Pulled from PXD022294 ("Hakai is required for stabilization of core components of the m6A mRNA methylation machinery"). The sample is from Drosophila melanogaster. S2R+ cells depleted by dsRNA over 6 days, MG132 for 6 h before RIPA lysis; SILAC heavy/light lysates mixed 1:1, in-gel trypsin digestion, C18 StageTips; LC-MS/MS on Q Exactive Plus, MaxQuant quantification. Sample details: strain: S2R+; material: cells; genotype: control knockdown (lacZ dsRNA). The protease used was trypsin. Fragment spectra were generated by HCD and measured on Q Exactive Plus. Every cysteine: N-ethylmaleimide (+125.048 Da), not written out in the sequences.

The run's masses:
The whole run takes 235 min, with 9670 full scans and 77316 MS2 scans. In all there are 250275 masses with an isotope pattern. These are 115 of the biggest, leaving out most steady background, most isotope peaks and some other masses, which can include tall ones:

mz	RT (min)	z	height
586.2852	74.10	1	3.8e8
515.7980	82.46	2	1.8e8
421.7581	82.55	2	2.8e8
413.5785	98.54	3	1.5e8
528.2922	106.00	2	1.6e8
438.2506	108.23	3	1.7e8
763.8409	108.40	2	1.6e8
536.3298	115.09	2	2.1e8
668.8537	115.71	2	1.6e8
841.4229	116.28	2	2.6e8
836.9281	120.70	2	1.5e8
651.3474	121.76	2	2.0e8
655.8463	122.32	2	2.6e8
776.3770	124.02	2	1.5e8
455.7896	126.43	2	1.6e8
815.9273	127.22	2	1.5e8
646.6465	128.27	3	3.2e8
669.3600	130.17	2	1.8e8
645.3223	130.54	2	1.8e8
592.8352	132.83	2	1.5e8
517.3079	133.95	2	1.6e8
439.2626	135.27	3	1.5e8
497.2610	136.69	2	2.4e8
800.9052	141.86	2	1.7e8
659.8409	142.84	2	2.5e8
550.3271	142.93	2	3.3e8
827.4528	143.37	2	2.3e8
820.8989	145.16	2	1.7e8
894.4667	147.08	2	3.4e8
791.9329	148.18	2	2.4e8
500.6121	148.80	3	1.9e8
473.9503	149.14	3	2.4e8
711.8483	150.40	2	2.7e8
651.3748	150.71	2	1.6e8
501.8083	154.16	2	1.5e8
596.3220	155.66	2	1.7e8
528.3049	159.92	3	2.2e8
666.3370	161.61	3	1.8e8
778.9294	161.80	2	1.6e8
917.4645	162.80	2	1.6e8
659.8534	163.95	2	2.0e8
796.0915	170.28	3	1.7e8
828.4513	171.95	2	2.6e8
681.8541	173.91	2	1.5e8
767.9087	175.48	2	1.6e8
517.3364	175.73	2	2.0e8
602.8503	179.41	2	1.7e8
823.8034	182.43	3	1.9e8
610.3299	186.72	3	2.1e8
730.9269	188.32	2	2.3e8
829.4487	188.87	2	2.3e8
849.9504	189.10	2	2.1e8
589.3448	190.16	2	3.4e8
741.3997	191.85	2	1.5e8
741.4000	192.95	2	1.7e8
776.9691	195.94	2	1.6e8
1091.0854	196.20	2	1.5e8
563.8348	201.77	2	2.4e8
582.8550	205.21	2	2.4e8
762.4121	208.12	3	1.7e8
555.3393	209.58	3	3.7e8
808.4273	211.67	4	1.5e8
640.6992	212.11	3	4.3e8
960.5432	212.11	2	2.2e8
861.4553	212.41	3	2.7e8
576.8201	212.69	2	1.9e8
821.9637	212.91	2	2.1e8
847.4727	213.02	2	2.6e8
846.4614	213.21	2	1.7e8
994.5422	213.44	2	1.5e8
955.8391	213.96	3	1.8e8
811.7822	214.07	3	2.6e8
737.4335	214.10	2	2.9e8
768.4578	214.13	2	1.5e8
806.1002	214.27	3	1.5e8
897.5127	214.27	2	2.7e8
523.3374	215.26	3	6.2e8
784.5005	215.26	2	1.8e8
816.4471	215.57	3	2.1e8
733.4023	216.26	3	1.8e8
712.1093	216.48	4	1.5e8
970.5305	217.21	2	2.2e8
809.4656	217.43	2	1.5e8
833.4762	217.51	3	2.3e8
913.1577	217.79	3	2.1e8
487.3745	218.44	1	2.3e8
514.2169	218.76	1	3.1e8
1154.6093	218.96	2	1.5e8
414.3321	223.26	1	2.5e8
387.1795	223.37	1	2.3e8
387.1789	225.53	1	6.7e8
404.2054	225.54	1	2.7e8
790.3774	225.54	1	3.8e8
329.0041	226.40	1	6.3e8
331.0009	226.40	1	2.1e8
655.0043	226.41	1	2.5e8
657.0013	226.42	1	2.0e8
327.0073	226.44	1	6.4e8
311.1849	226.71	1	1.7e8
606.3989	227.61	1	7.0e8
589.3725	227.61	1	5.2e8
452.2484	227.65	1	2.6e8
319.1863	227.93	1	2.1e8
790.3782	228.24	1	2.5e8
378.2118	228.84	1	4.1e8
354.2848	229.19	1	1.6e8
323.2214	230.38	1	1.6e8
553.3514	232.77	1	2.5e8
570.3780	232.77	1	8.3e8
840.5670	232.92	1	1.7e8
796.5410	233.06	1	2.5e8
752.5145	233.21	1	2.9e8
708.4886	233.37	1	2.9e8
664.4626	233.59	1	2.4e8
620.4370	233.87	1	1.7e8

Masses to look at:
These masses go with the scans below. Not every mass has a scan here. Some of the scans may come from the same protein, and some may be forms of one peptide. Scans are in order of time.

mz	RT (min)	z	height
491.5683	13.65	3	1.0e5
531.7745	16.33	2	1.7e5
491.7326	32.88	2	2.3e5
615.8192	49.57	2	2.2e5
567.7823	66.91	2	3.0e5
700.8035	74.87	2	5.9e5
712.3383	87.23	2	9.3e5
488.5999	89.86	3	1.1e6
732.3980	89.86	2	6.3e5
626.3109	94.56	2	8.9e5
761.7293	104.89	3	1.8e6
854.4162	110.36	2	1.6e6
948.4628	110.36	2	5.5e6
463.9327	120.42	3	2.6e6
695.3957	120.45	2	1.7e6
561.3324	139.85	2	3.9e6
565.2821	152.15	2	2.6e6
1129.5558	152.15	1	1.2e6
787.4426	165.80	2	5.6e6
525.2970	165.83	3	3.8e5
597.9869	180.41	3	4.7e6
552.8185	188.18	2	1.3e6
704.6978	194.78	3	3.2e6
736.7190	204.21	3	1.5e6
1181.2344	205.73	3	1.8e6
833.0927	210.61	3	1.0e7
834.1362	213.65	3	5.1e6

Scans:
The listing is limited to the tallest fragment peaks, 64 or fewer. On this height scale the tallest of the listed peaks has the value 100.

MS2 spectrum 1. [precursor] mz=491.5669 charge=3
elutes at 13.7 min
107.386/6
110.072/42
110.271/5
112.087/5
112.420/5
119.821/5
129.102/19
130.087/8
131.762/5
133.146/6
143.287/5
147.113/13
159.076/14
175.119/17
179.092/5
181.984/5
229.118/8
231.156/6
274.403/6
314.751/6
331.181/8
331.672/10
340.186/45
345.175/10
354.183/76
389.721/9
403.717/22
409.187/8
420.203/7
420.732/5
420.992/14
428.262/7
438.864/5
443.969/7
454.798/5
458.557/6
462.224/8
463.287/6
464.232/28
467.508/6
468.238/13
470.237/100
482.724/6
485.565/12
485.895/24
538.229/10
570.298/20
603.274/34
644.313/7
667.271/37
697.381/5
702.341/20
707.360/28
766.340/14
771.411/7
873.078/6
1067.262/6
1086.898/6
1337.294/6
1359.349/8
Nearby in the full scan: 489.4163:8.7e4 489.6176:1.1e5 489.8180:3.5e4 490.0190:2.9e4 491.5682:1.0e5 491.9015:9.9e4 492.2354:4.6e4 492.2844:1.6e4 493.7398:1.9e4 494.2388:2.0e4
Interpreted peaks:
y1+ +R	175.119
y3+ +SM(ox)	409.187
y4+ +E	538.229
y5+ +E	667.271
y6+ +V	766.340
b5+	570.298
b6+ +H	707.360
b6++	354.183
b7++ +V	403.717
b8++ +E	468.238
y5-CH4SO+	603.274
y6-CH4SO+	702.341
b6-H2O++	345.175
parent-CH4SO+++	470.237
parent-H2O+++	485.565
parent-NH3+++	485.895
imm(H)	110.072
imm(R-NH3)	112.087
Call: QRPTSHVEESM(ox)R
Estimated probability: 0.99
Source protein: CENP-meta, isoform D (cmet, M9PD87)

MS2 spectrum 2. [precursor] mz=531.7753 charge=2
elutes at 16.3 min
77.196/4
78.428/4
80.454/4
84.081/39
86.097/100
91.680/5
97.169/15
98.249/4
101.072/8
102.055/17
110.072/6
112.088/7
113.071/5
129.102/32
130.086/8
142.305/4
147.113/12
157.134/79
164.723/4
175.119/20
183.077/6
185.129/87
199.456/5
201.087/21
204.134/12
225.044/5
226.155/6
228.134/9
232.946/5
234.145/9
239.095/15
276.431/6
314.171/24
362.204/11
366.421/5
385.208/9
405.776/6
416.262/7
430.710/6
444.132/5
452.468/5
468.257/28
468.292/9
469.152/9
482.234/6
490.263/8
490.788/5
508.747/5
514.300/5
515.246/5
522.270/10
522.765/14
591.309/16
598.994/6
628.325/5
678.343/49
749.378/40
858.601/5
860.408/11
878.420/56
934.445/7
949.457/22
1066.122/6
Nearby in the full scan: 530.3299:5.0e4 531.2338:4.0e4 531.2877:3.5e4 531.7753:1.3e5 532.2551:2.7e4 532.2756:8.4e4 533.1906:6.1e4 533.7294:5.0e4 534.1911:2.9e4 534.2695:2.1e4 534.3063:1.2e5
Interpreted peaks:
y1+ +K	147.113
y2+ +S	234.145
y3+ +Q	362.204
y4+ +Q	490.263
y5+ +T	591.309
y6+ +S	678.343
y7+ +A	749.378
y8+ +E	878.420
y9+ +A	949.457
b2+ +LA	185.129
b3+ +E	314.171
b4+ +A	385.208
y1-H2O+	129.102
y1-NH3+	130.086
y8-H2O+	860.408
y8-H2O++	430.710
a2+	157.134
parent-H2O++	522.765
int(AE-H2O)	183.077
int(AE)	201.087
imm(K-NH3)	84.081
imm(L/I)	86.097
imm(Q)	101.072
imm(E)	102.055
Call: LAEASTQQSK
Estimated probability: 0.99
Source protein: CENP-meta, isoform D (cmet, M9PD87)

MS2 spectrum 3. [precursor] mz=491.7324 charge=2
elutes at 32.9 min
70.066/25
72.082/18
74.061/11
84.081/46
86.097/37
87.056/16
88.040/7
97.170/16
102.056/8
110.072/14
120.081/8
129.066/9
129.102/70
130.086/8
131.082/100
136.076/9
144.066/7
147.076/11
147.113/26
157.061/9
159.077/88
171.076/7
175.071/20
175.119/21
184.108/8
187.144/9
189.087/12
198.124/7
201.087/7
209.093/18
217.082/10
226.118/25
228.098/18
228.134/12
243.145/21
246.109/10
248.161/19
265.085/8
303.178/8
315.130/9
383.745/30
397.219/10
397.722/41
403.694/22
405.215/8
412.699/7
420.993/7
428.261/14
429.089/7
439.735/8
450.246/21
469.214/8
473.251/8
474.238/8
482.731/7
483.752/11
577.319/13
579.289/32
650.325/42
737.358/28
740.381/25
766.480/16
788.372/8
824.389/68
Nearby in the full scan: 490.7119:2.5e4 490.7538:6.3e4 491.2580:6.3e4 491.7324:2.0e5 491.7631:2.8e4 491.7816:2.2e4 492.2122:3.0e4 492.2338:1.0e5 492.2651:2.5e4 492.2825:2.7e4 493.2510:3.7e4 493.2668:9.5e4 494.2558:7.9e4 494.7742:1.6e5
Interpreted peaks:
y1+ +R	175.119
y2+ +Q	303.178
y3+ +F	450.246
y4+ +E	579.289
y5+ +A	650.325
y6+ +S	737.358
y7+ +S	824.389
y7++	412.699
b2+ +SA	159.077
b3+ +S	246.109
y7-H2O++	403.694
b3-H2O+	228.098
b4-H2O+	315.130
a2+	131.082
parent-H2O++	482.731
imm(E)	102.056
imm(F)	120.081
Call: SASSAEFQR
Estimated probability: 0.99
Source protein: CENP-meta, isoform D (cmet, M9PD87)

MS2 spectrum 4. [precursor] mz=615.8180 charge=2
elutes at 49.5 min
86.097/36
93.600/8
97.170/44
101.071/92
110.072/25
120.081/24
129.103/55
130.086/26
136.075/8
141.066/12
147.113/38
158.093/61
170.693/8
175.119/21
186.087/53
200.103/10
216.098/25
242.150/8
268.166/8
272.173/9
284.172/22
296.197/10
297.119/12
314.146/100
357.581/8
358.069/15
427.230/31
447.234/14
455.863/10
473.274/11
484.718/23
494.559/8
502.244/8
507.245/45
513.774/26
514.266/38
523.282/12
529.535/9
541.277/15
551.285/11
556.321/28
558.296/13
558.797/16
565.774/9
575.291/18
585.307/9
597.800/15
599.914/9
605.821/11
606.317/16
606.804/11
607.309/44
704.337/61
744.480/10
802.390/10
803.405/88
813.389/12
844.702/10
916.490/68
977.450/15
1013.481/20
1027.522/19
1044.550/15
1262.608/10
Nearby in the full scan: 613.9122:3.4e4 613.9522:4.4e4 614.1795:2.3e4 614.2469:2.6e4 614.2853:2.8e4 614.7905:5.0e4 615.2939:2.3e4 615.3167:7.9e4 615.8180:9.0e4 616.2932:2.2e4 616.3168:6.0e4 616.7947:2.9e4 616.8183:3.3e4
Interpreted peaks:
y1+ +K	147.113
y2+ +H	284.172
y3+ +Y	447.234
y4+ +Q	575.291
y5+ +E	704.337
y6+ +V	803.405
y7+ +L	916.490
y8+ +Q	1044.550
y9++ +A	558.296
b2+ +NA	186.087
b3+ +Q	314.146
b4+ +L	427.230
y1-H2O+	129.103
y1-NH3+	130.086
y8-NH3+	1027.522
y8-H2O++	513.774
y8-NH3++	514.266
b3-NH3+	297.119
a2+	158.093
parent-H2O++	606.317
parent-NH3++	606.804
int(AQ)	200.103
int(QL)	242.150
imm(L/I)	86.097
imm(Q)	101.071
imm(H)	110.072
imm(Y)	136.075
y9++ isotope	558.797
parent-NH3++ isotope	607.309
Call: NAQLVEQYHK with an M+1 precursor
Estimated probability: 0.99
Source protein: CENP-meta, isoform D (cmet, M9PD87)

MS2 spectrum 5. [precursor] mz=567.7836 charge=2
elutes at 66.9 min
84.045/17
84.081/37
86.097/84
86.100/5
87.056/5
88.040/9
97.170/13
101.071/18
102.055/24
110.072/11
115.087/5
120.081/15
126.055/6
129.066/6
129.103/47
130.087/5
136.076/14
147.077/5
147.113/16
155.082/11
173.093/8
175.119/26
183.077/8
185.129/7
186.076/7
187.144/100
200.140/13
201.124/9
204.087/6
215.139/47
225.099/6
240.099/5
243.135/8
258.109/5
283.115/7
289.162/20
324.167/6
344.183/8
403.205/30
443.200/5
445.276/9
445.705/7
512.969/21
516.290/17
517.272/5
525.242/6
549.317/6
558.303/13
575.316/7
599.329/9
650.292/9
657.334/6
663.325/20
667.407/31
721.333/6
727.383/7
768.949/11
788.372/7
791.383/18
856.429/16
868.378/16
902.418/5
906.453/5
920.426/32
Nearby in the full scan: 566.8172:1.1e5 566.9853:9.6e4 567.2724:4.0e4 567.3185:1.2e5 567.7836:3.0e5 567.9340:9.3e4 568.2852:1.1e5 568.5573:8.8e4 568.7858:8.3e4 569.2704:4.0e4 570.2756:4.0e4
Interpreted peaks:
y1+ +R	175.119
y3+ +GG	289.162
y4+ +N	403.205
y5+ +I	516.290
y6+ +M(ox)	663.325
y7+ +Q	791.383
y8+ +E	920.426
b2+ +TL	215.139
b3+ +E	344.183
y6-CH4SO+	599.329
y7-CH4SO+	727.383
y8-CH4SO+	856.429
y8-H2O+	902.418
a2+	187.144
int(EQ-H2O)	240.099
int(LE)	243.135
int(EQ)	258.109
imm(E-H2O)	84.045
imm(L/I)	86.097
imm(N)	87.056
imm(Q)	101.071
imm(E)	102.055
Call: TLEQM(ox)INGGR
Estimated probability: 0.99
Source protein: CENP-meta, isoform D (cmet, M9PD87)

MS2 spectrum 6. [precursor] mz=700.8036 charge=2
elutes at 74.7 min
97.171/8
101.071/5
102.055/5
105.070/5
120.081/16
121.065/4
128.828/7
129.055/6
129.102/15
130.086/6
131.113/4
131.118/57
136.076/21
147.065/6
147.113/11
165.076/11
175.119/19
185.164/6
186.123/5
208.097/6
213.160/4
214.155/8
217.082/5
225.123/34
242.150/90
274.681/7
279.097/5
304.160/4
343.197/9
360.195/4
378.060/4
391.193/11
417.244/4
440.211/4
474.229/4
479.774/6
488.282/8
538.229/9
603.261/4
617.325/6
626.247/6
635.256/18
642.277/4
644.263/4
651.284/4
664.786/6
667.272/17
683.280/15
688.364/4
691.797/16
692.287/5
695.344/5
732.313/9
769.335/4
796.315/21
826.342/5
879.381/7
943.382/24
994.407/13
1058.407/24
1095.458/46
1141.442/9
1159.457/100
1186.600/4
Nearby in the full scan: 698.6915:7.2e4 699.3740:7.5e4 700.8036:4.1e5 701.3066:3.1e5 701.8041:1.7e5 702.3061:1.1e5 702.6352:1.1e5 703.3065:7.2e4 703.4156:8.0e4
Interpreted peaks:
y1+ +R	175.119
y2+ +E	304.160
y3+ +S	391.193
y4+ +M(ox)	538.229
y5+ +E	667.272
y6+ +E	796.315
y7+ +F	943.382
y8+ +D	1058.407
y9+ +T	1159.457
y10++ +Q	644.263
b2+ +LQ	242.150
b3+ +T	343.197
y4-CH4SO+	474.229
y6-CH4SO+	732.313
y7-CH4SO+	879.381
y8-CH4SO+	994.407
y9-CH4SO+	1095.458
y9-H2O+	1141.442
y10-H2O++	635.256
b2-NH3+	225.123
b4-H2O+	440.211
a2+	214.155
parent-H2O++	691.797
parent-NH3++	692.287
int(TD)	217.082
imm(Q)	101.071
imm(E)	102.055
imm(F)	120.081
Call: LQTDFEEM(ox)SER
Estimated probability: 0.99
Source protein: CENP-meta, isoform D (cmet, M9PD87)

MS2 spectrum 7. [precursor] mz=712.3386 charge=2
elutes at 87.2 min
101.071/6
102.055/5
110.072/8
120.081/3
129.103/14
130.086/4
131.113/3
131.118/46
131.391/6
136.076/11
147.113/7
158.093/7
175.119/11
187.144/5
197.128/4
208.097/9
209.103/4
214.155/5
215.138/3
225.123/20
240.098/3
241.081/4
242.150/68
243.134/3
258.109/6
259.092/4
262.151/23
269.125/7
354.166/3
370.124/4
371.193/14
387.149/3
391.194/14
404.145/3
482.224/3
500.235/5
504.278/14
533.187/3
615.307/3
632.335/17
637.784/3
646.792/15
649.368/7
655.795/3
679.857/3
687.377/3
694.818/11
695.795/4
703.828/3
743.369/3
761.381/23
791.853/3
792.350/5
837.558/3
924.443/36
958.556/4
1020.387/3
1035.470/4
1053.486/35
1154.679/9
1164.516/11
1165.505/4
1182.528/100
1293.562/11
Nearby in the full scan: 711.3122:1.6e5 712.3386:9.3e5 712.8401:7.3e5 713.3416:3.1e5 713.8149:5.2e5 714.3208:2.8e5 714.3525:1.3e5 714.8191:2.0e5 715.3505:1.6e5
Interpreted peaks:
y1+ +R	175.119
y2+ +S	262.151
y3+ +E	391.194
y4+ +L	504.278
y5+ +Q	632.335
y6+ +E	761.381
y7+ +Y	924.443
y8+ +E	1053.486
y9+ +E	1182.528
y10++ +Q	655.795
b2+ +LQ	242.150
b3+ +E	371.193
b4+ +E	500.235
y1-NH3+	158.093
y5-NH3+	615.307
y6-H2O+	743.369
y8-H2O+	1035.470
y9-H2O+	1164.516
y9-NH3+	1165.505
y10-NH3+	1293.562
y10-H2O++	646.792
b2-NH3+	225.123
b3-NH3+	354.166
b4-H2O+	482.224
a2+	214.155
parent-NH3++	703.828
int(LE-CO)	215.138
int(QE-H2O)	240.098
int(EE-H2O)	241.081
int(LE)	243.134
int(QE)	258.109
int(EE)	259.092
int(QEE)	387.149
imm(Q)	101.071
imm(E)	102.055
imm(Y)	136.076
Call: LQEEYEQLESR
Estimated probability: 0.99
Source protein: CENP-meta, isoform D (cmet, M9PD87)

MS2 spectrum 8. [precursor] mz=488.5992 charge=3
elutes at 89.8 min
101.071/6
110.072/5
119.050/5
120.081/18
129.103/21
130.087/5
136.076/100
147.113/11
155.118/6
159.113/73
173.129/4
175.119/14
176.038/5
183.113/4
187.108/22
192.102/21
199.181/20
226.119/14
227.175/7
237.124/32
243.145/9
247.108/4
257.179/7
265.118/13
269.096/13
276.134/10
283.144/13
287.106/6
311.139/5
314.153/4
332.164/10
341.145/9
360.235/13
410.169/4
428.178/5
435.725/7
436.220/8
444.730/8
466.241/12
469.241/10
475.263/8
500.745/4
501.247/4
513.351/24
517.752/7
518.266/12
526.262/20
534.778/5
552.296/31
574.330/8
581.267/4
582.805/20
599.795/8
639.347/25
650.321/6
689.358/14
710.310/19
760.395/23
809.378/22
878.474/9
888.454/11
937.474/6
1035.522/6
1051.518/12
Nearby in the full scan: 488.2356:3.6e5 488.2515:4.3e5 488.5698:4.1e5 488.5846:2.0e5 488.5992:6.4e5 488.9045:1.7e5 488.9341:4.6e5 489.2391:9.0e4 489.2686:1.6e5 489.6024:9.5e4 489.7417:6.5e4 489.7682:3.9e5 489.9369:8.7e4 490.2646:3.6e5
Interpreted peaks:
y1+ +R	175.119
y3+ +YQ	466.241
y4+ +D	581.267
y5+ +E	710.310
y6+ +V	809.378
y7+ +K	937.474
y7++	469.241
y8+ +N	1051.518
y8++	526.262
y9++ +I	582.805
y10++ +I	639.347
b2+ +SV	187.108
y8-NH3++	517.752
a2+	159.113
int(II-CO)	199.181
int(II)	227.175
int(NK)	243.145
imm(Q)	101.071
imm(Y)	136.076
Call: SVIINKVEDYQR
Estimated probability: 0.99
Source protein: CENP-meta, isoform D (cmet, M9PD87)
Likely also present: YTYFQADVDGKR/3 at m/z 488.24, with b2+ 265.118, y3+ 360.235, b3+ 428.178, y4+ 475.263, y5+ 574.330, y6+ 689.358, y7+ 760.395, y8+ 888.454, y9+ 1035.522

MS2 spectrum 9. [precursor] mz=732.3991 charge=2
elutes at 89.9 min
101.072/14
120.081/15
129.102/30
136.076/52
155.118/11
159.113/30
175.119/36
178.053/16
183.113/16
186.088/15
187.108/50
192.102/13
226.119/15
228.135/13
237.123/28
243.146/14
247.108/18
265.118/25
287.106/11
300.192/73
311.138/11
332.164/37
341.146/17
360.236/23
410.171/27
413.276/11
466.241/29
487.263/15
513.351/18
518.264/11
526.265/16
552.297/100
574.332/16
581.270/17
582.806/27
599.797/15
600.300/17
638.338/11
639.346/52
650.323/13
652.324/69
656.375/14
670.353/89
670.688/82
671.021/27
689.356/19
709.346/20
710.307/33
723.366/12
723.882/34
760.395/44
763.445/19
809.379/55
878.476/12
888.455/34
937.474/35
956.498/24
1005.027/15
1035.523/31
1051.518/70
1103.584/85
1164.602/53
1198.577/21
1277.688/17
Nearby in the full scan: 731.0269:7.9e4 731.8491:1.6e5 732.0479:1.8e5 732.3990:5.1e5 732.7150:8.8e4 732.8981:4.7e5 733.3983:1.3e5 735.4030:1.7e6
Same neutral mass as scan 8, at another charge and at about the same time. Recurring here: that scan's y4+, y5+, y6+, y7+, y8+, y8++, y9++ and y10++.
Interpreted peaks:
y1+ +R	175.119
y3+ +YQ	466.241
y4+ +D	581.270
y5+ +E	710.307
y6+ +V	809.379
y7+ +K	937.474
y8+ +N	1051.518
y8++	526.265
y9+ +I	1164.602
y9++	582.806
y10+ +I	1277.688
y10++	639.346
b2+ +SV	187.108
b3+ +I	300.192
b4+ +I	413.276
a2+	159.113
parent-NH3++	723.882
imm(Q)	101.072
imm(Y)	136.076
Call: SVIINKVEDYQR
Estimated probability: 0.99
Source protein: CENP-meta, isoform D (cmet, M9PD87)
Likely also present: YTYFQADVDGKR/2 at m/z 731.85, with b2+ 265.118, y3+ 360.236, y5+ 574.332, y6+ 689.356, y7+ 760.395, y8+ 888.455, y9+ 1035.523

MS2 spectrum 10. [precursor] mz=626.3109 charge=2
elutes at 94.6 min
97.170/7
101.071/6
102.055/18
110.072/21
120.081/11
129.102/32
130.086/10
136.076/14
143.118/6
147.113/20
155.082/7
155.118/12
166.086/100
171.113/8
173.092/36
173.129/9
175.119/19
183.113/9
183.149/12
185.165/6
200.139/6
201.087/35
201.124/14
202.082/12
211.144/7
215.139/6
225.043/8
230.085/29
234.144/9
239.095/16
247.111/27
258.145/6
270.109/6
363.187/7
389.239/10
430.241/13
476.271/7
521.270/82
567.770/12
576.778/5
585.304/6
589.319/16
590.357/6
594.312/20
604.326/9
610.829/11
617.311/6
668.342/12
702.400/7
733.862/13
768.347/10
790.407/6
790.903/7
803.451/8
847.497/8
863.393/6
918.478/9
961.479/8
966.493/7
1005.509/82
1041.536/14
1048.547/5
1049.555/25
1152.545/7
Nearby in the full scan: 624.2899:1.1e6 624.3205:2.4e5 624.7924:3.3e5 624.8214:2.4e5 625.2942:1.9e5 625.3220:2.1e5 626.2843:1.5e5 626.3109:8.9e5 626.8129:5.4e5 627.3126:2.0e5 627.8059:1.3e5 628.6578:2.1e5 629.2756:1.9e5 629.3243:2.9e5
Interpreted peaks:
y1+ +K	147.113
y3+ +LE	389.239
y5+ +AE	589.319
y6+ +I	702.400
y7+ +T	803.451
y8+ +D	918.478
y9+ +S	1005.509
y10+ +M(ox)	1152.545
y10++	576.778
b2+ +VM(ox)	247.111
y1-H2O+	129.102
y1-NH3+	130.086
y2-H2O+	258.145
y10-H2O++	567.770
b2-CH4SO+	183.113
parent-CH4SO++	594.312
parent-H2O++	617.311
imm(E)	102.055
Call: VM(ox)SDTIAELEK
Estimated probability: 0.99
Source protein: CENP-meta, isoform D (cmet, M9PD87)

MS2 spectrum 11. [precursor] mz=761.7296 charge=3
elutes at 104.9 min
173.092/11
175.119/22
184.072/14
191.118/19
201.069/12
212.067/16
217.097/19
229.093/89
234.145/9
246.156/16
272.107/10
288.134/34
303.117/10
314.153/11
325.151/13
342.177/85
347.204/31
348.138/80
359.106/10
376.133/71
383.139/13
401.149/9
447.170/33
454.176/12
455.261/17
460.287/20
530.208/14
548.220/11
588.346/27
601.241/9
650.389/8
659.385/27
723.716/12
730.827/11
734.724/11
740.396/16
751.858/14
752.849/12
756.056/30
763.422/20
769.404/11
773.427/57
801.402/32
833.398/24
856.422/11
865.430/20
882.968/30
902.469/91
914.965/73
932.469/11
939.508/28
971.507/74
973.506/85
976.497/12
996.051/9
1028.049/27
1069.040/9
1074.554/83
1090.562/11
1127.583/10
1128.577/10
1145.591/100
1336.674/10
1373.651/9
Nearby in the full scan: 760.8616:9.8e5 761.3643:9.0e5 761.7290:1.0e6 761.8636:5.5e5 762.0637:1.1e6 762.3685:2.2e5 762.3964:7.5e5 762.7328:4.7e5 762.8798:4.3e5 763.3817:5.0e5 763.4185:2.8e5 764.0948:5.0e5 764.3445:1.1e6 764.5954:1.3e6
Interpreted peaks:
y11+	1336.674
y13++ +HQ	801.402
y14++ +Q	865.430
y15++ +V	914.965
y16++ +I	971.507
y17++ +L	1028.049
y18+++ +N	723.716
b2+ +NN	229.093
b3+ +L	342.177
b4+ +I	455.261
b18++	1069.040
y13-CH4SO++	769.404
y14-H2O++	856.422
y15-CH4SO++	882.968
y16-CH4SO++	939.508
y17-CH4SO++	996.051
b2-NH3+	212.067
b3-NH3+	325.151
parent-CH4SO+++	740.396
parent-NH3+++	756.056
Call: NNLIVQHQAEM(ox)ETIRETLK
Estimated probability: 0.90
Source protein: CENP-meta, isoform D (cmet, M9PD87)
Likely also present: FCATAENAQLTAR/2 at m/z 760.86, with y1+ 175.119, y2+ 246.156, y3+ 347.204, b2+ 376.133, b3+ 447.170, y4+ 460.287, b4+ 548.220, y5+ 588.346, y6+ 659.385, y7+ 773.427, y8+ 902.469, y9+ 973.506, y10+ 1074.554, y11+ 1145.591, y12+ 1373.651

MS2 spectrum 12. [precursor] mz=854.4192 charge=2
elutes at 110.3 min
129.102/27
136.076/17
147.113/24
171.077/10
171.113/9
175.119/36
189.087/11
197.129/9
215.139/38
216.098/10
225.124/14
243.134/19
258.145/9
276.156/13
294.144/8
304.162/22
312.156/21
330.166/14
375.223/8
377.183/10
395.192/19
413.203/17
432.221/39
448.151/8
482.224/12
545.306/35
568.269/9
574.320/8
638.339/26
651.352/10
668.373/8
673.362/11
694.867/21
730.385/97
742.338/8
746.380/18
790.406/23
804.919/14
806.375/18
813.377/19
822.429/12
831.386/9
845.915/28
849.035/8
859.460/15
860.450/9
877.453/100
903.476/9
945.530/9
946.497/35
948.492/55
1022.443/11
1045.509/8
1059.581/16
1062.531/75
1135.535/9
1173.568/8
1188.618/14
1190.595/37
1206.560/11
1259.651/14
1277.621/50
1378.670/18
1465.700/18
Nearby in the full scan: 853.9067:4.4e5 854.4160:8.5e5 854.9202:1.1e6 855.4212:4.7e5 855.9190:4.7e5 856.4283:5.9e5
Interpreted peaks:
y1+ +R	175.119
y2+ +E	304.162
y3+ +Q	432.221
y4+ +L	545.306
y5+ +Q	673.362
y6+ +G	730.385
y7+ +F	877.453
y8+ +A	948.492
y9+ +N	1062.531
y10+ +Q	1190.595
y11+ +S	1277.621
y12+ +T	1378.670
y13+ +S	1465.700
b2+ +EL	243.134
b3+ +S	330.166
b8+	831.386
y9-NH3+	1045.509
y10-NH3+	1173.568
b2-H2O+	225.124
b3-H2O+	312.156
b4-H2O+	413.203
b7-H2O+	742.338
b8-H2O+	813.377
a2+	215.139
int(ST-H2O)	171.077
int(ST)	189.087
int(SQ)	216.098
Call: ELSTSQNAFGQLQER
Estimated probability: 0.99
Source protein: CENP-meta, isoform D (cmet, M9PD87)

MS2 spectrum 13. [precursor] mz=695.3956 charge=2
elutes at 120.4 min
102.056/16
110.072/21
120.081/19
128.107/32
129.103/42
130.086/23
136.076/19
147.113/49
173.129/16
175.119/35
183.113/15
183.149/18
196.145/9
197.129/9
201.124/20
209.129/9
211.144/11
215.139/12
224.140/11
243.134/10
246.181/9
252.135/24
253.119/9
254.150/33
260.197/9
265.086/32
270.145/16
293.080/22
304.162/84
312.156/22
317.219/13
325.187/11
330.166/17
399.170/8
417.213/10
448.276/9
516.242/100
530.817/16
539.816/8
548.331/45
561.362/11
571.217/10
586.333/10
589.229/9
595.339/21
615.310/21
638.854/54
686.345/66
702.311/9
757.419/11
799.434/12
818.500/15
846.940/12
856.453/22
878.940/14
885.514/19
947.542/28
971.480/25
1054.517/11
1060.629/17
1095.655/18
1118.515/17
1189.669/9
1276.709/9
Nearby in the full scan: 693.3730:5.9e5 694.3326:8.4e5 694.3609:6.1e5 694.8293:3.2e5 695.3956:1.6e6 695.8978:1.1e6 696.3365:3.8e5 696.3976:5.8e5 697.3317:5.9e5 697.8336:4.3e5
Interpreted peaks:
y1+ +K	147.113
y2+ +L	260.197
y4+ +ST	448.276
y5+ +L	561.362
y7+ +EK	818.500
y8+ +E	947.542
y9+ +L	1060.629
y9++	530.817
y10+ +E	1189.669
y10++	595.339
y11+ +S	1276.709
y11++	638.854
b2+ +IS	201.124
b3+ +E	330.166
y1-H2O+	129.103
y1-NH3+	130.086
y10-H2O++	586.333
b2-H2O+	183.113
b3-H2O+	312.156
a2+	173.129
imm(E)	102.056
Call: ISELEEKLSTLK
Estimated probability: 0.99
Source protein: CENP-meta, isoform D (cmet, M9PD87)

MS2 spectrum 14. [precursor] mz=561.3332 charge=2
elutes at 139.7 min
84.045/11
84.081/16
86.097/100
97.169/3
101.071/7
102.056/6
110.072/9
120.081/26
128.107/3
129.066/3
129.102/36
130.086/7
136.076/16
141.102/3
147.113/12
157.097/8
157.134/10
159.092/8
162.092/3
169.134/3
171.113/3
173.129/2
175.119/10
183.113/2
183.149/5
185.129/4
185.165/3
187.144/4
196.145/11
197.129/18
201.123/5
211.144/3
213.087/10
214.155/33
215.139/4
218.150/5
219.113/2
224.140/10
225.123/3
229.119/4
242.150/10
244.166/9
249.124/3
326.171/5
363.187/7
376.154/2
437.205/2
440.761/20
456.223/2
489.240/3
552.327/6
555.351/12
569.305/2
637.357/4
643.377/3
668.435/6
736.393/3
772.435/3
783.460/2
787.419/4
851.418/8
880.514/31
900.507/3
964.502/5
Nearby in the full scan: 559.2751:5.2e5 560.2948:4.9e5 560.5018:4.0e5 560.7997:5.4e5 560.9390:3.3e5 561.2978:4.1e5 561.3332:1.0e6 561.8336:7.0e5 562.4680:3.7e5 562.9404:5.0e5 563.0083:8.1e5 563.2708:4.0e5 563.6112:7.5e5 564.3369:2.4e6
Interpreted peaks:
y1+ +K	147.113
y2+ +P	244.166
y5+ +PLT	555.351
y6+ +L	668.435
y7+ +D	783.460
y8+ +P	880.514
y8++	440.761
b2+ +QL	242.150
y1-H2O+	129.102
y1-NH3+	130.086
b2-H2O+	224.140
b2-NH3+	225.123
b4-NH3+	437.205
a1+	101.071
a2+	214.155
parent-H2O++	552.327
int(LP-CO)	183.149
int(LT-CO)	187.144
int(LT-H2O)	197.129
int(DL-CO)	201.123
int(LP)	211.144
int(PD)	213.087
int(LT)	215.139
int(DL)	229.119
int(LPD)	326.171
int(PDLPLT)	637.357
imm(Q-NH3)	84.045
imm(K-NH3)	84.081
imm(L/I)	86.097
Call: QLPDLPLTPK
Estimated probability: 0.99
Source protein: CENP-meta, isoform D (cmet, M9PD87)
Likely also present: GVIDM(ox)IISEK/2 at m/z 560.80, with b2+ 157.097, y3+ 363.187, y6+ 736.393, y7+ 851.418, y8+ 964.502

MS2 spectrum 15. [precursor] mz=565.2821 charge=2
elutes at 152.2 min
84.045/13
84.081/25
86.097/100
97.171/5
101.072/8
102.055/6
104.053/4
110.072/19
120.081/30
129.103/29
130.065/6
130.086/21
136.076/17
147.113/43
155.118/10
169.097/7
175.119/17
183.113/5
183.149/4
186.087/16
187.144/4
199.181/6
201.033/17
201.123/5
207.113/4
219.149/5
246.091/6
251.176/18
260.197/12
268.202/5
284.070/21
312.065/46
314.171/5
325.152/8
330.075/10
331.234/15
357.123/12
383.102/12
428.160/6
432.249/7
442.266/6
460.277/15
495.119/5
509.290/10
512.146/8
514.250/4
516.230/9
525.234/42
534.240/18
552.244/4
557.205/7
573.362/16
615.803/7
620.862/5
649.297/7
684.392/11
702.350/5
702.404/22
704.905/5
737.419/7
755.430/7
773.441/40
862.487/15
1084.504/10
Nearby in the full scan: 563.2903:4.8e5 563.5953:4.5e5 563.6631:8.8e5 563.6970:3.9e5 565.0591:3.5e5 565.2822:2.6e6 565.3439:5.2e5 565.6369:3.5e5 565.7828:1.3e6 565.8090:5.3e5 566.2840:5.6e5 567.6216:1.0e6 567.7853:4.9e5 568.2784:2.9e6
Interpreted peaks:
y1+ +K	147.113
y2+ +L	260.197
y3+ +A	331.234
y4+ +E	460.277
y5+ +L	573.362
y6+ +E	702.404
y7+ +A	773.441
b2+ +CQ	357.123
b3+ +A	428.160
b4+ +E	557.205
y1-H2O+	129.103
y1-NH3+	130.086
y4-H2O+	442.266
y6-H2O+	684.392
y7-H2O+	755.430
int(AEL)	314.171
imm(E-H2O)	84.045
imm(K-NH3)	84.081
imm(L/I)	86.097
imm(Q)	101.072
imm(E)	102.055
Call: CQAELEALK
Estimated probability: 0.99
Source protein: CENP-meta, isoform D (cmet, M9PD87)

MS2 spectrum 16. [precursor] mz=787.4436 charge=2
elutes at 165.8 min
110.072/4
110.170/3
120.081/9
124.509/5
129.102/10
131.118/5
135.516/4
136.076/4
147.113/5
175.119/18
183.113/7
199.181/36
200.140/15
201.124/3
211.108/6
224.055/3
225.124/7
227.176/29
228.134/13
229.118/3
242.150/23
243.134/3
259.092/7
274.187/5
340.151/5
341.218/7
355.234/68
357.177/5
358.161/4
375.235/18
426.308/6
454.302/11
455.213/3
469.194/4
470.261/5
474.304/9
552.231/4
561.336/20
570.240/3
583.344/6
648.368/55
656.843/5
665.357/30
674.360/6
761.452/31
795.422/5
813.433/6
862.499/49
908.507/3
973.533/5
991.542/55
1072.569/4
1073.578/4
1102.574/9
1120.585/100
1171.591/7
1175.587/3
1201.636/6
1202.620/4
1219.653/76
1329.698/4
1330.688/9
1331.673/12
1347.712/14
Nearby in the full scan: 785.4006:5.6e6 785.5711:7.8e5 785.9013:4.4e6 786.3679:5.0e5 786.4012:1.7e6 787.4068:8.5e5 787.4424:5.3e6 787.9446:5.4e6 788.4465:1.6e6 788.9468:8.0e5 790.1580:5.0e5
Interpreted peaks:
y1+ +R	175.119
y2+ +V	274.187
y3+ +T	375.235
y4+ +V	474.304
y5+ +S	561.336
y6+ +S	648.368
y7+ +L	761.452
y8+ +T	862.499
y9+ +E	991.542
y10+ +E	1120.585
y11+ +V	1219.653
y12+ +Q	1347.712
y12++	674.360
b2+ +LL	227.176
b3+ +Q	355.234
b4+ +V	454.302
b5+ +E	583.344
b7+ +ET	813.433
y9-H2O+	973.533
y10-H2O+	1102.574
y11-H2O+	1201.636
y11-NH3+	1202.620
y12-H2O+	1329.698
y12-NH3+	1330.688
y12-H2O++	665.357
b7-H2O+	795.422
b8-H2O+	908.507
a2+	199.181
a4+	426.308
int(LS-H2O)	183.113
int(QV-CO)	200.140
int(LS)	201.124
int(VE-H2O)	211.108
int(QV)	228.134
int(VE)	229.118
int(LQ)	242.150
int(EE)	259.092
int(VEE-H2O)	340.151
int(LQV)	341.218
int(QVE)	357.177
int(VEE)	358.161
int(LQVE)	470.261
Call: LLQVEETLSSVTVR
Estimated probability: 0.99
Source protein: CENP-meta, isoform D (cmet, M9PD87)

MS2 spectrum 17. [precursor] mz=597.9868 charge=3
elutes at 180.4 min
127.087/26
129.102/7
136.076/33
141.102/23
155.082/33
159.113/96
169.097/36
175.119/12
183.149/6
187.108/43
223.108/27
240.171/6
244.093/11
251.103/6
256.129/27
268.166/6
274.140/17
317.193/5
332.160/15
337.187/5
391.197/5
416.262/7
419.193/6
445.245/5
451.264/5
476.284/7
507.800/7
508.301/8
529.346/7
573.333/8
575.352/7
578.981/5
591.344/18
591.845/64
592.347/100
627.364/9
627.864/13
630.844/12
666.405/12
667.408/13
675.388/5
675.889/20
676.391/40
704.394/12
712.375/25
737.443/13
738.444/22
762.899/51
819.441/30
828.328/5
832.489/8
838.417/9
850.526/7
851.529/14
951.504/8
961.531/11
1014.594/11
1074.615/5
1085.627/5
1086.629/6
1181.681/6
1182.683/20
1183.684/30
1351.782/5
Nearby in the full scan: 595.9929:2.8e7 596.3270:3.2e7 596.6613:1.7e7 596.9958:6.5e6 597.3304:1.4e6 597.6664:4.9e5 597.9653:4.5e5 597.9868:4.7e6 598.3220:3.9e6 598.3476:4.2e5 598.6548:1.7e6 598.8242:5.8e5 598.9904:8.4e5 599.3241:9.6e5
Interpreted peaks:
y1+ +R	175.119
y4+ +TSL	476.284
y5+ +V	575.352
y6+ +E	704.394
y7+ +K	832.489
y8+ +E	961.531
y9+ +L	1074.615
y10++ +A	573.333
y11++ +D	630.844
y12++ +Y	712.375
y13++ +T	762.899
y14++ +L	819.441
y15+++ +P	578.981
b2+ +GP	155.082
b3+ +L	268.166
a2+	127.087
a3+	240.171
imm(Y)	136.076
Call: GPLTYDALEKEVTSLR
Estimated probability: 0.99
Source protein: CENP-meta, isoform D (cmet, M9PD87)

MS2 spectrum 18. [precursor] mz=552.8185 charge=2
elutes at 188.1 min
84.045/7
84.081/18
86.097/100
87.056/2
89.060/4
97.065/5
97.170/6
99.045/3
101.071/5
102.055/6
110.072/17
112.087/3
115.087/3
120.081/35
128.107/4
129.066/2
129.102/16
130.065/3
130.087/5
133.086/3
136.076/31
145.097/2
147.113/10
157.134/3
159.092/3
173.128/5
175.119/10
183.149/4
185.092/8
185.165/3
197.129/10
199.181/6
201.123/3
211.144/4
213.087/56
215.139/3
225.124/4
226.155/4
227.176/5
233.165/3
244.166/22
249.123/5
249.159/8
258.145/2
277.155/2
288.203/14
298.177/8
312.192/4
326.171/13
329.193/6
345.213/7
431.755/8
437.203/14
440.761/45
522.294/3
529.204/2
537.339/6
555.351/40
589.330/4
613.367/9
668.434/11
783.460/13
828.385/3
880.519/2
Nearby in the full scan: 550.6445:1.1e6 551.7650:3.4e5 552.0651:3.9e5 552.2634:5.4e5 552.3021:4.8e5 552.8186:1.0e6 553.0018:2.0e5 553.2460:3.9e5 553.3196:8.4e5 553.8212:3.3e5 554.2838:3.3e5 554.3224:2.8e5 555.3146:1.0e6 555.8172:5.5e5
Relative to scan 14, this peptide measures about 17.03 Da lighter. Recurring here: scan 14's y1+, y2+, y5+, y6+, y7+, y8+ and y8++. Shifted by that mass: that scan's b2+ to 225.124.
Interpreted peaks:
y1+ +K	147.113
y2+ +P	244.166
y3+ +T	345.213
y5+ +PL	555.351
y6+ +L	668.434
y7+ +D	783.460
y8+ +P	880.519
y8++	440.761
b2+ +(pyro)-QL	225.124
b4+ +PD	437.203
y1-H2O+	129.102
y1-NH3+	130.087
y2-H2O+	226.155
y5-H2O+	537.339
y8-H2O++	431.755
a1+	84.045
a2+	197.129
int(LP-CO)	183.149
int(PD-CO)	185.092
int(LP)	211.144
int(PD)	213.087
int(LT)	215.139
int(PLT)	312.192
int(LPD)	326.171
imm(K-NH3)	84.081
imm(L/I)	86.097
imm(Q)	101.071
Call: (pyro)-QLPDLPLTPK
Estimated probability: 0.99
Source protein: CENP-meta, isoform D (cmet, M9PD87)

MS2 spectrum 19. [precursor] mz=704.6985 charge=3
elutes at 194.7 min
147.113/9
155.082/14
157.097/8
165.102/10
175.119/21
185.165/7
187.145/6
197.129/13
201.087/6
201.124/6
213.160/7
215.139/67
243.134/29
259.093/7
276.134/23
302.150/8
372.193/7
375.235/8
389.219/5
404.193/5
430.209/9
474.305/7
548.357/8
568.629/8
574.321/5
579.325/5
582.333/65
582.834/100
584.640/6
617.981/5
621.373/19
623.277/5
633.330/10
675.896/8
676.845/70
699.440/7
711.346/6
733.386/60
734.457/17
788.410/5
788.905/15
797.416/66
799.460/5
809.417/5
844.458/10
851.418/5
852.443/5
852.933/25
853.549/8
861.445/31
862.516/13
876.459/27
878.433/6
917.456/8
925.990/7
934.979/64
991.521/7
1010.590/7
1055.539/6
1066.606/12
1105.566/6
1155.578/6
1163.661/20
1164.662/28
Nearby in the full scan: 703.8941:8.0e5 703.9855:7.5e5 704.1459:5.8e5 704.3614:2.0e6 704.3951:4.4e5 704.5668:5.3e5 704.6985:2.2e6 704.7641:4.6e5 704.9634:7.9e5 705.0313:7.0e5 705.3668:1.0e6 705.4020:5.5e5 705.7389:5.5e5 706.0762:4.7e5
Interpreted peaks:
y1+ +R	175.119
y4+ +FLL	548.357
y10++	633.330
y11++ +S	676.845
y12++ +I	733.386
y13++ +Q	797.416
y14++ +Q	861.445
y15++ +F	934.979
y16++ +I	991.521
b2+ +EI	243.134
y13-H2O++	788.410
y13-NH3++	788.905
y14-H2O++	852.443
y14-NH3++	852.933
b3-H2O+	372.193
a2+	215.139
int(IS)	201.124
int(FQ)	276.134
int(IFQ)	389.219
int(FQQ)	404.193
Call: EIFQQISSETERDFLLR with an M+1 precursor
Estimated probability: 0.99
Source protein: CENP-meta, isoform D (cmet, M9PD87)

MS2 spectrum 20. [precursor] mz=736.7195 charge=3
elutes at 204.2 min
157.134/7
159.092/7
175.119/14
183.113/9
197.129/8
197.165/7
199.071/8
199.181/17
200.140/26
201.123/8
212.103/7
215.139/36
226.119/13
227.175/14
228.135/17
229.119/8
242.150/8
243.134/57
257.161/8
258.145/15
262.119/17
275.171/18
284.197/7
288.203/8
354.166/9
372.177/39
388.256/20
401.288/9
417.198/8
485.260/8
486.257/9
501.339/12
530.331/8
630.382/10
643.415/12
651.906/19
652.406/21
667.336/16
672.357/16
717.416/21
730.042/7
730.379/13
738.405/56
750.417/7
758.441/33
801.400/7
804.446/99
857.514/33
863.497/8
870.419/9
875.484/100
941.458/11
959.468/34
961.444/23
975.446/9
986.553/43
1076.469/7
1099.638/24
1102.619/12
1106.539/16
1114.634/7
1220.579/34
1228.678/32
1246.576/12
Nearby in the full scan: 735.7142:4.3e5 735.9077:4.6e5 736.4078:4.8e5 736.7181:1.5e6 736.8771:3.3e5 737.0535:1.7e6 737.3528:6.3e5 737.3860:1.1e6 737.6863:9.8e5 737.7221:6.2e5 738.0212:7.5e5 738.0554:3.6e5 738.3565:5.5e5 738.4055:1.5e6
Interpreted peaks:
y2+ +QK	275.171
y3+ +I	388.256
y4+ +I	501.339
y5+ +E	630.382
y6+ +S	717.416
y7+ +S	804.446
y8+ +A	875.484
y10+ +NL	1102.619
b4+	486.257
b6+ +SV	672.357
b7+ +E	801.400
b9+ +SA	959.468
b10+ +F	1106.539
b11+ +N	1220.579
b12++ +L	667.336
y2-H2O+	257.161
y2-NH3+	258.145
b2-H2O+	226.119
b8-H2O+	870.419
b9-H2O+	941.458
int(SSEI)	417.198
Call: DKLESVESAFNLASSEIIQK
Estimated probability: 0.99
Source protein: CENP-meta, isoform D (cmet, M9PD87)
Likely also present: IEELEVDLELLR/2 at m/z 735.91, with y1+ 175.119, b2+ 243.134, y2+ 288.203, b3+ 372.177, y3+ 401.288, b4+ 485.260, y4+ 530.331, y5+ 643.415, y6+ 758.441, y7+ 857.514, y8+ 986.553, y9+ 1099.638, y10+ 1228.678

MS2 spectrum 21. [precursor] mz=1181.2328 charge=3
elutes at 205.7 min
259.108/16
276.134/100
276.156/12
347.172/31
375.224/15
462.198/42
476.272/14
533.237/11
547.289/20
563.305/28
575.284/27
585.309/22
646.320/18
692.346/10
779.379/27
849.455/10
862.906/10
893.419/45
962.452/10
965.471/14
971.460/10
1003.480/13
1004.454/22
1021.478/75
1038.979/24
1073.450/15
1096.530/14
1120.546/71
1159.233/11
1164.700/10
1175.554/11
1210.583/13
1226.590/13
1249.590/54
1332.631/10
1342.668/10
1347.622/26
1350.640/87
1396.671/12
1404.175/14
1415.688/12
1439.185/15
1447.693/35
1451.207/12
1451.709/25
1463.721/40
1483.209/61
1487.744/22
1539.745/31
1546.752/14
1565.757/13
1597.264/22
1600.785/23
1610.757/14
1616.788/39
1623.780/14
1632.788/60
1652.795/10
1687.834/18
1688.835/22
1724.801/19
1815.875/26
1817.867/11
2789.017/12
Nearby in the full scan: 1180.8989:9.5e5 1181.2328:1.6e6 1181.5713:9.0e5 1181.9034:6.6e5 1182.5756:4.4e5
Interpreted peaks:
y2+ +EK	276.156
y3+ +V	375.224
y4+ +T	476.272
y5+ +S	563.305
y6+ +E	692.346
y7+ +S	779.379
y8+ +N	893.419
y9+ +Q	1021.478
y10+ +V	1120.546
y11+ +E	1249.590
y12+ +T	1350.640
y13+ +L	1463.721
y14+ +M(ox)	1610.757
y15+ +N	1724.801
y15++	862.906
y17++ +AQ	962.452
y23++	1347.622
y24++ +L	1404.175
y25++ +S	1447.693
y26++ +A	1483.209
y27++ +I	1539.745
y28++ +D	1597.264
b2+ +FQ	276.134
b3+ +A	347.172
b4+ +D	462.198
b5+ +I	575.284
b6+ +A	646.320
b13+	1487.744
b14+ +E	1616.788
b15+ +A	1687.834
b16+ +Q	1815.875
b17++ +N	965.471
b18++ +M(ox)	1038.979
b21++ +LTE	1210.583
y9-H2O+	1003.480
y9-NH3+	1004.454
y12-H2O+	1332.631
y14-CH4SO+	1546.752
y25-CH4SO++	1415.688
y25-NH3++	1439.185
y26-CH4SO++	1451.207
b2-NH3+	259.108
b29-H2O++	1623.780
a5+	547.289
parent-CH4SO+++	1159.233
y26-CH4SO++ isotope	1451.709
b15+ isotope	1688.835
Call: FQADIASLNERLEEAQNM(ox)LTEVQNSESTVEK with an M+2 precursor
Estimated probability: 0.99
Source protein: CENP-meta, isoform D (cmet, M9PD87)

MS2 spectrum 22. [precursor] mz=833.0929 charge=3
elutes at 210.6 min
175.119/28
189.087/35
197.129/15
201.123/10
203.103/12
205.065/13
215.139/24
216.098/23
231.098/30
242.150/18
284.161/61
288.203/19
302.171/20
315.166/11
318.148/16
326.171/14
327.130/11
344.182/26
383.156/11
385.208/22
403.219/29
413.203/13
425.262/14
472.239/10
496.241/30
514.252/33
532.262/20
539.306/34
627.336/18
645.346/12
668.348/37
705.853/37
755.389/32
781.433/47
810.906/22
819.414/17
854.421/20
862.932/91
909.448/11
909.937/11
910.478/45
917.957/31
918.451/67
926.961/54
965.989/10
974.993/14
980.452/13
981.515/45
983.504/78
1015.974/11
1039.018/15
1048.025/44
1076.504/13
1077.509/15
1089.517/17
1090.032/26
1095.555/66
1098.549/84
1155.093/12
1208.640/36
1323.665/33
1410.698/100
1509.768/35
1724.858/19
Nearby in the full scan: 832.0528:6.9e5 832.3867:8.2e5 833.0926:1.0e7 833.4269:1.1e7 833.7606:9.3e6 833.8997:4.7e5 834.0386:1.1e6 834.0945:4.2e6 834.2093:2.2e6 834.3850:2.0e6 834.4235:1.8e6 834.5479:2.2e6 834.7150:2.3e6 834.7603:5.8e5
Interpreted peaks:
y1+ +R	175.119
y2+ +L	288.203
y3+ +H	425.262
y4+ +N	539.306
y5+ +E	668.348
y6+ +L	781.433
y7+ +E	910.478
y8+ +A	981.515
y9+ +N	1095.555
y10+ +L	1208.640
y11+ +D	1323.665
y12+ +S	1410.698
y12++	705.853
y13+ +V	1509.768
y13++	755.389
y14++ +Q	819.414
y15+ +S	1724.858
y15++	862.932
y16++ +Q	926.961
y17++ +L	983.504
y18++ +E	1048.025
y19++ +T	1098.549
y20++ +I	1155.093
b2+ +TS	189.087
b3+ +I	302.171
b4+ +T	403.219
b5+ +E	532.262
b6+ +L	645.346
y14-NH3++	810.906
y15-NH3++	854.421
y16-H2O++	917.957
y16-NH3++	918.451
y17-NH3++	974.993
y18-H2O++	1039.018
y19-NH3++	1090.032
b3-H2O+	284.161
b4-H2O+	385.208
b5-H2O+	514.252
b6-H2O+	627.336
int(IT-H2O)	197.129
int(SI)	201.123
int(TE-CO)	203.103
int(IT)	215.139
int(QS)	216.098
int(TE)	231.098
int(LQ)	242.150
int(SQV)	315.166
int(ITE-H2O)	326.171
int(ITE)	344.182
int(TELQ)	472.239
Call: TSITELQSQVSDLNAELENHLR
Estimated probability: 0.99
Source protein: a variant or close relative of CENP-meta, isoform D (cmet, M9PD87)

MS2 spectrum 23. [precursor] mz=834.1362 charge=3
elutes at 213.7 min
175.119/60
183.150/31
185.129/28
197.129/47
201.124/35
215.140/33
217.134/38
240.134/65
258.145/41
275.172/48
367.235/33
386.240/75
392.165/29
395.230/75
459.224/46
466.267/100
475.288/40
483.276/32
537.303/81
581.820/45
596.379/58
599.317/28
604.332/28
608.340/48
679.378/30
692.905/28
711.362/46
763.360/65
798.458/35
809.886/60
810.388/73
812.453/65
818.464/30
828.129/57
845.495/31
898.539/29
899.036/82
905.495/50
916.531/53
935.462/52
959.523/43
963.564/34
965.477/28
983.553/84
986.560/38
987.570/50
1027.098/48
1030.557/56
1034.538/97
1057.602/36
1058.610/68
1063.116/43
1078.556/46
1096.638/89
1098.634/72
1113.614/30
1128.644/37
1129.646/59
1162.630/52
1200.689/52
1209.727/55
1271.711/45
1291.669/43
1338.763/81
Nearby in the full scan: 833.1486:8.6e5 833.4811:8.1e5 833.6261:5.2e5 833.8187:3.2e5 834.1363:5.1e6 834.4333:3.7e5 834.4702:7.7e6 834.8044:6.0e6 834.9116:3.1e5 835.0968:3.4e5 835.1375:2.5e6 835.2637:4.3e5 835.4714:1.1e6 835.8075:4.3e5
Interpreted peaks:
y2+ +QK	275.172
y4+ +SL	475.288
y5+ +E	604.332
y7+ +TI	818.464
y8+ +S	905.495
y9+ +E	1034.538
y10+ +K	1162.630
y10++	581.820
y11+ +E	1291.669
b5+	599.317
b9+	983.553
b10+ +L	1096.638
b11+ +L	1209.727
b12+ +E	1338.763
b14++ +KE	798.458
b20++	1113.614
y2-NH3+	258.145
b9-H2O++	483.276
parent-H2O+++	828.129
Call: LRVDDLLSALLEKESTIESLQK
Estimated probability: 0.99
Source protein: CENP-meta, isoform D (cmet, M9PD87)

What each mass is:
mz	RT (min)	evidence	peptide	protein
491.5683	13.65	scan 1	QRPTSHVEESM(ox)R	cmet
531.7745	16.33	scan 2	LAEASTQQSK	cmet
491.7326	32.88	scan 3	SASSAEFQR	cmet
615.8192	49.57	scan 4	NAQLVEQYHK with an M+1 precursor	cmet
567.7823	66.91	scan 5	TLEQM(ox)INGGR	cmet
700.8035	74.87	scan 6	LQTDFEEM(ox)SER	cmet
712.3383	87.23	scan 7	LQEEYEQLESR	cmet
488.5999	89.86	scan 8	SVIINKVEDYQR	cmet
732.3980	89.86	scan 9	SVIINKVEDYQR	cmet
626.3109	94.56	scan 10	VM(ox)SDTIAELEK	cmet
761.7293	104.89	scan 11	NNLIVQHQAEM(ox)ETIRETLK	cmet
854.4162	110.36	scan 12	ELSTSQNAFGQLQER	cmet
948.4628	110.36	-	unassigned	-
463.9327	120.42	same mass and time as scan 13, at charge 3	ISELEEKLSTLK	cmet
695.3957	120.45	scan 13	ISELEEKLSTLK	cmet
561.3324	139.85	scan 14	QLPDLPLTPK	cmet
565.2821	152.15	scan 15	CQAELEALK	cmet
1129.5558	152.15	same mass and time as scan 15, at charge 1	CQAELEALK	cmet
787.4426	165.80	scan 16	LLQVEETLSSVTVR	cmet
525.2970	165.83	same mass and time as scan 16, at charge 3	LLQVEETLSSVTVR	cmet
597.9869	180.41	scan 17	GPLTYDALEKEVTSLR	cmet
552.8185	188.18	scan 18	(pyro)-QLPDLPLTPK	cmet
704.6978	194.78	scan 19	EIFQQISSETERDFLLR with an M+1 precursor	cmet
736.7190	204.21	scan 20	DKLESVESAFNLASSEIIQK	cmet
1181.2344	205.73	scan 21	FQADIASLNERLEEAQNM(ox)LTEVQNSESTVEK with an M+2 precursor	cmet
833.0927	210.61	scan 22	TSITELQSQVSDLNAELENHLR	a variant or close relative of cmet
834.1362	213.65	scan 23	LRVDDLLSALLEKESTIESLQK	cmet

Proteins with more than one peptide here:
- Scans 1, 2, 3, 4, 5, 6, 7, 8, 9, 10, 11, 12, 13, 14, 15, 16, 17, 18, 19, 20, 21, 22 and 23: 21 peptides of CENP-meta, isoform D (cmet, M9PD87) or of its close relatives.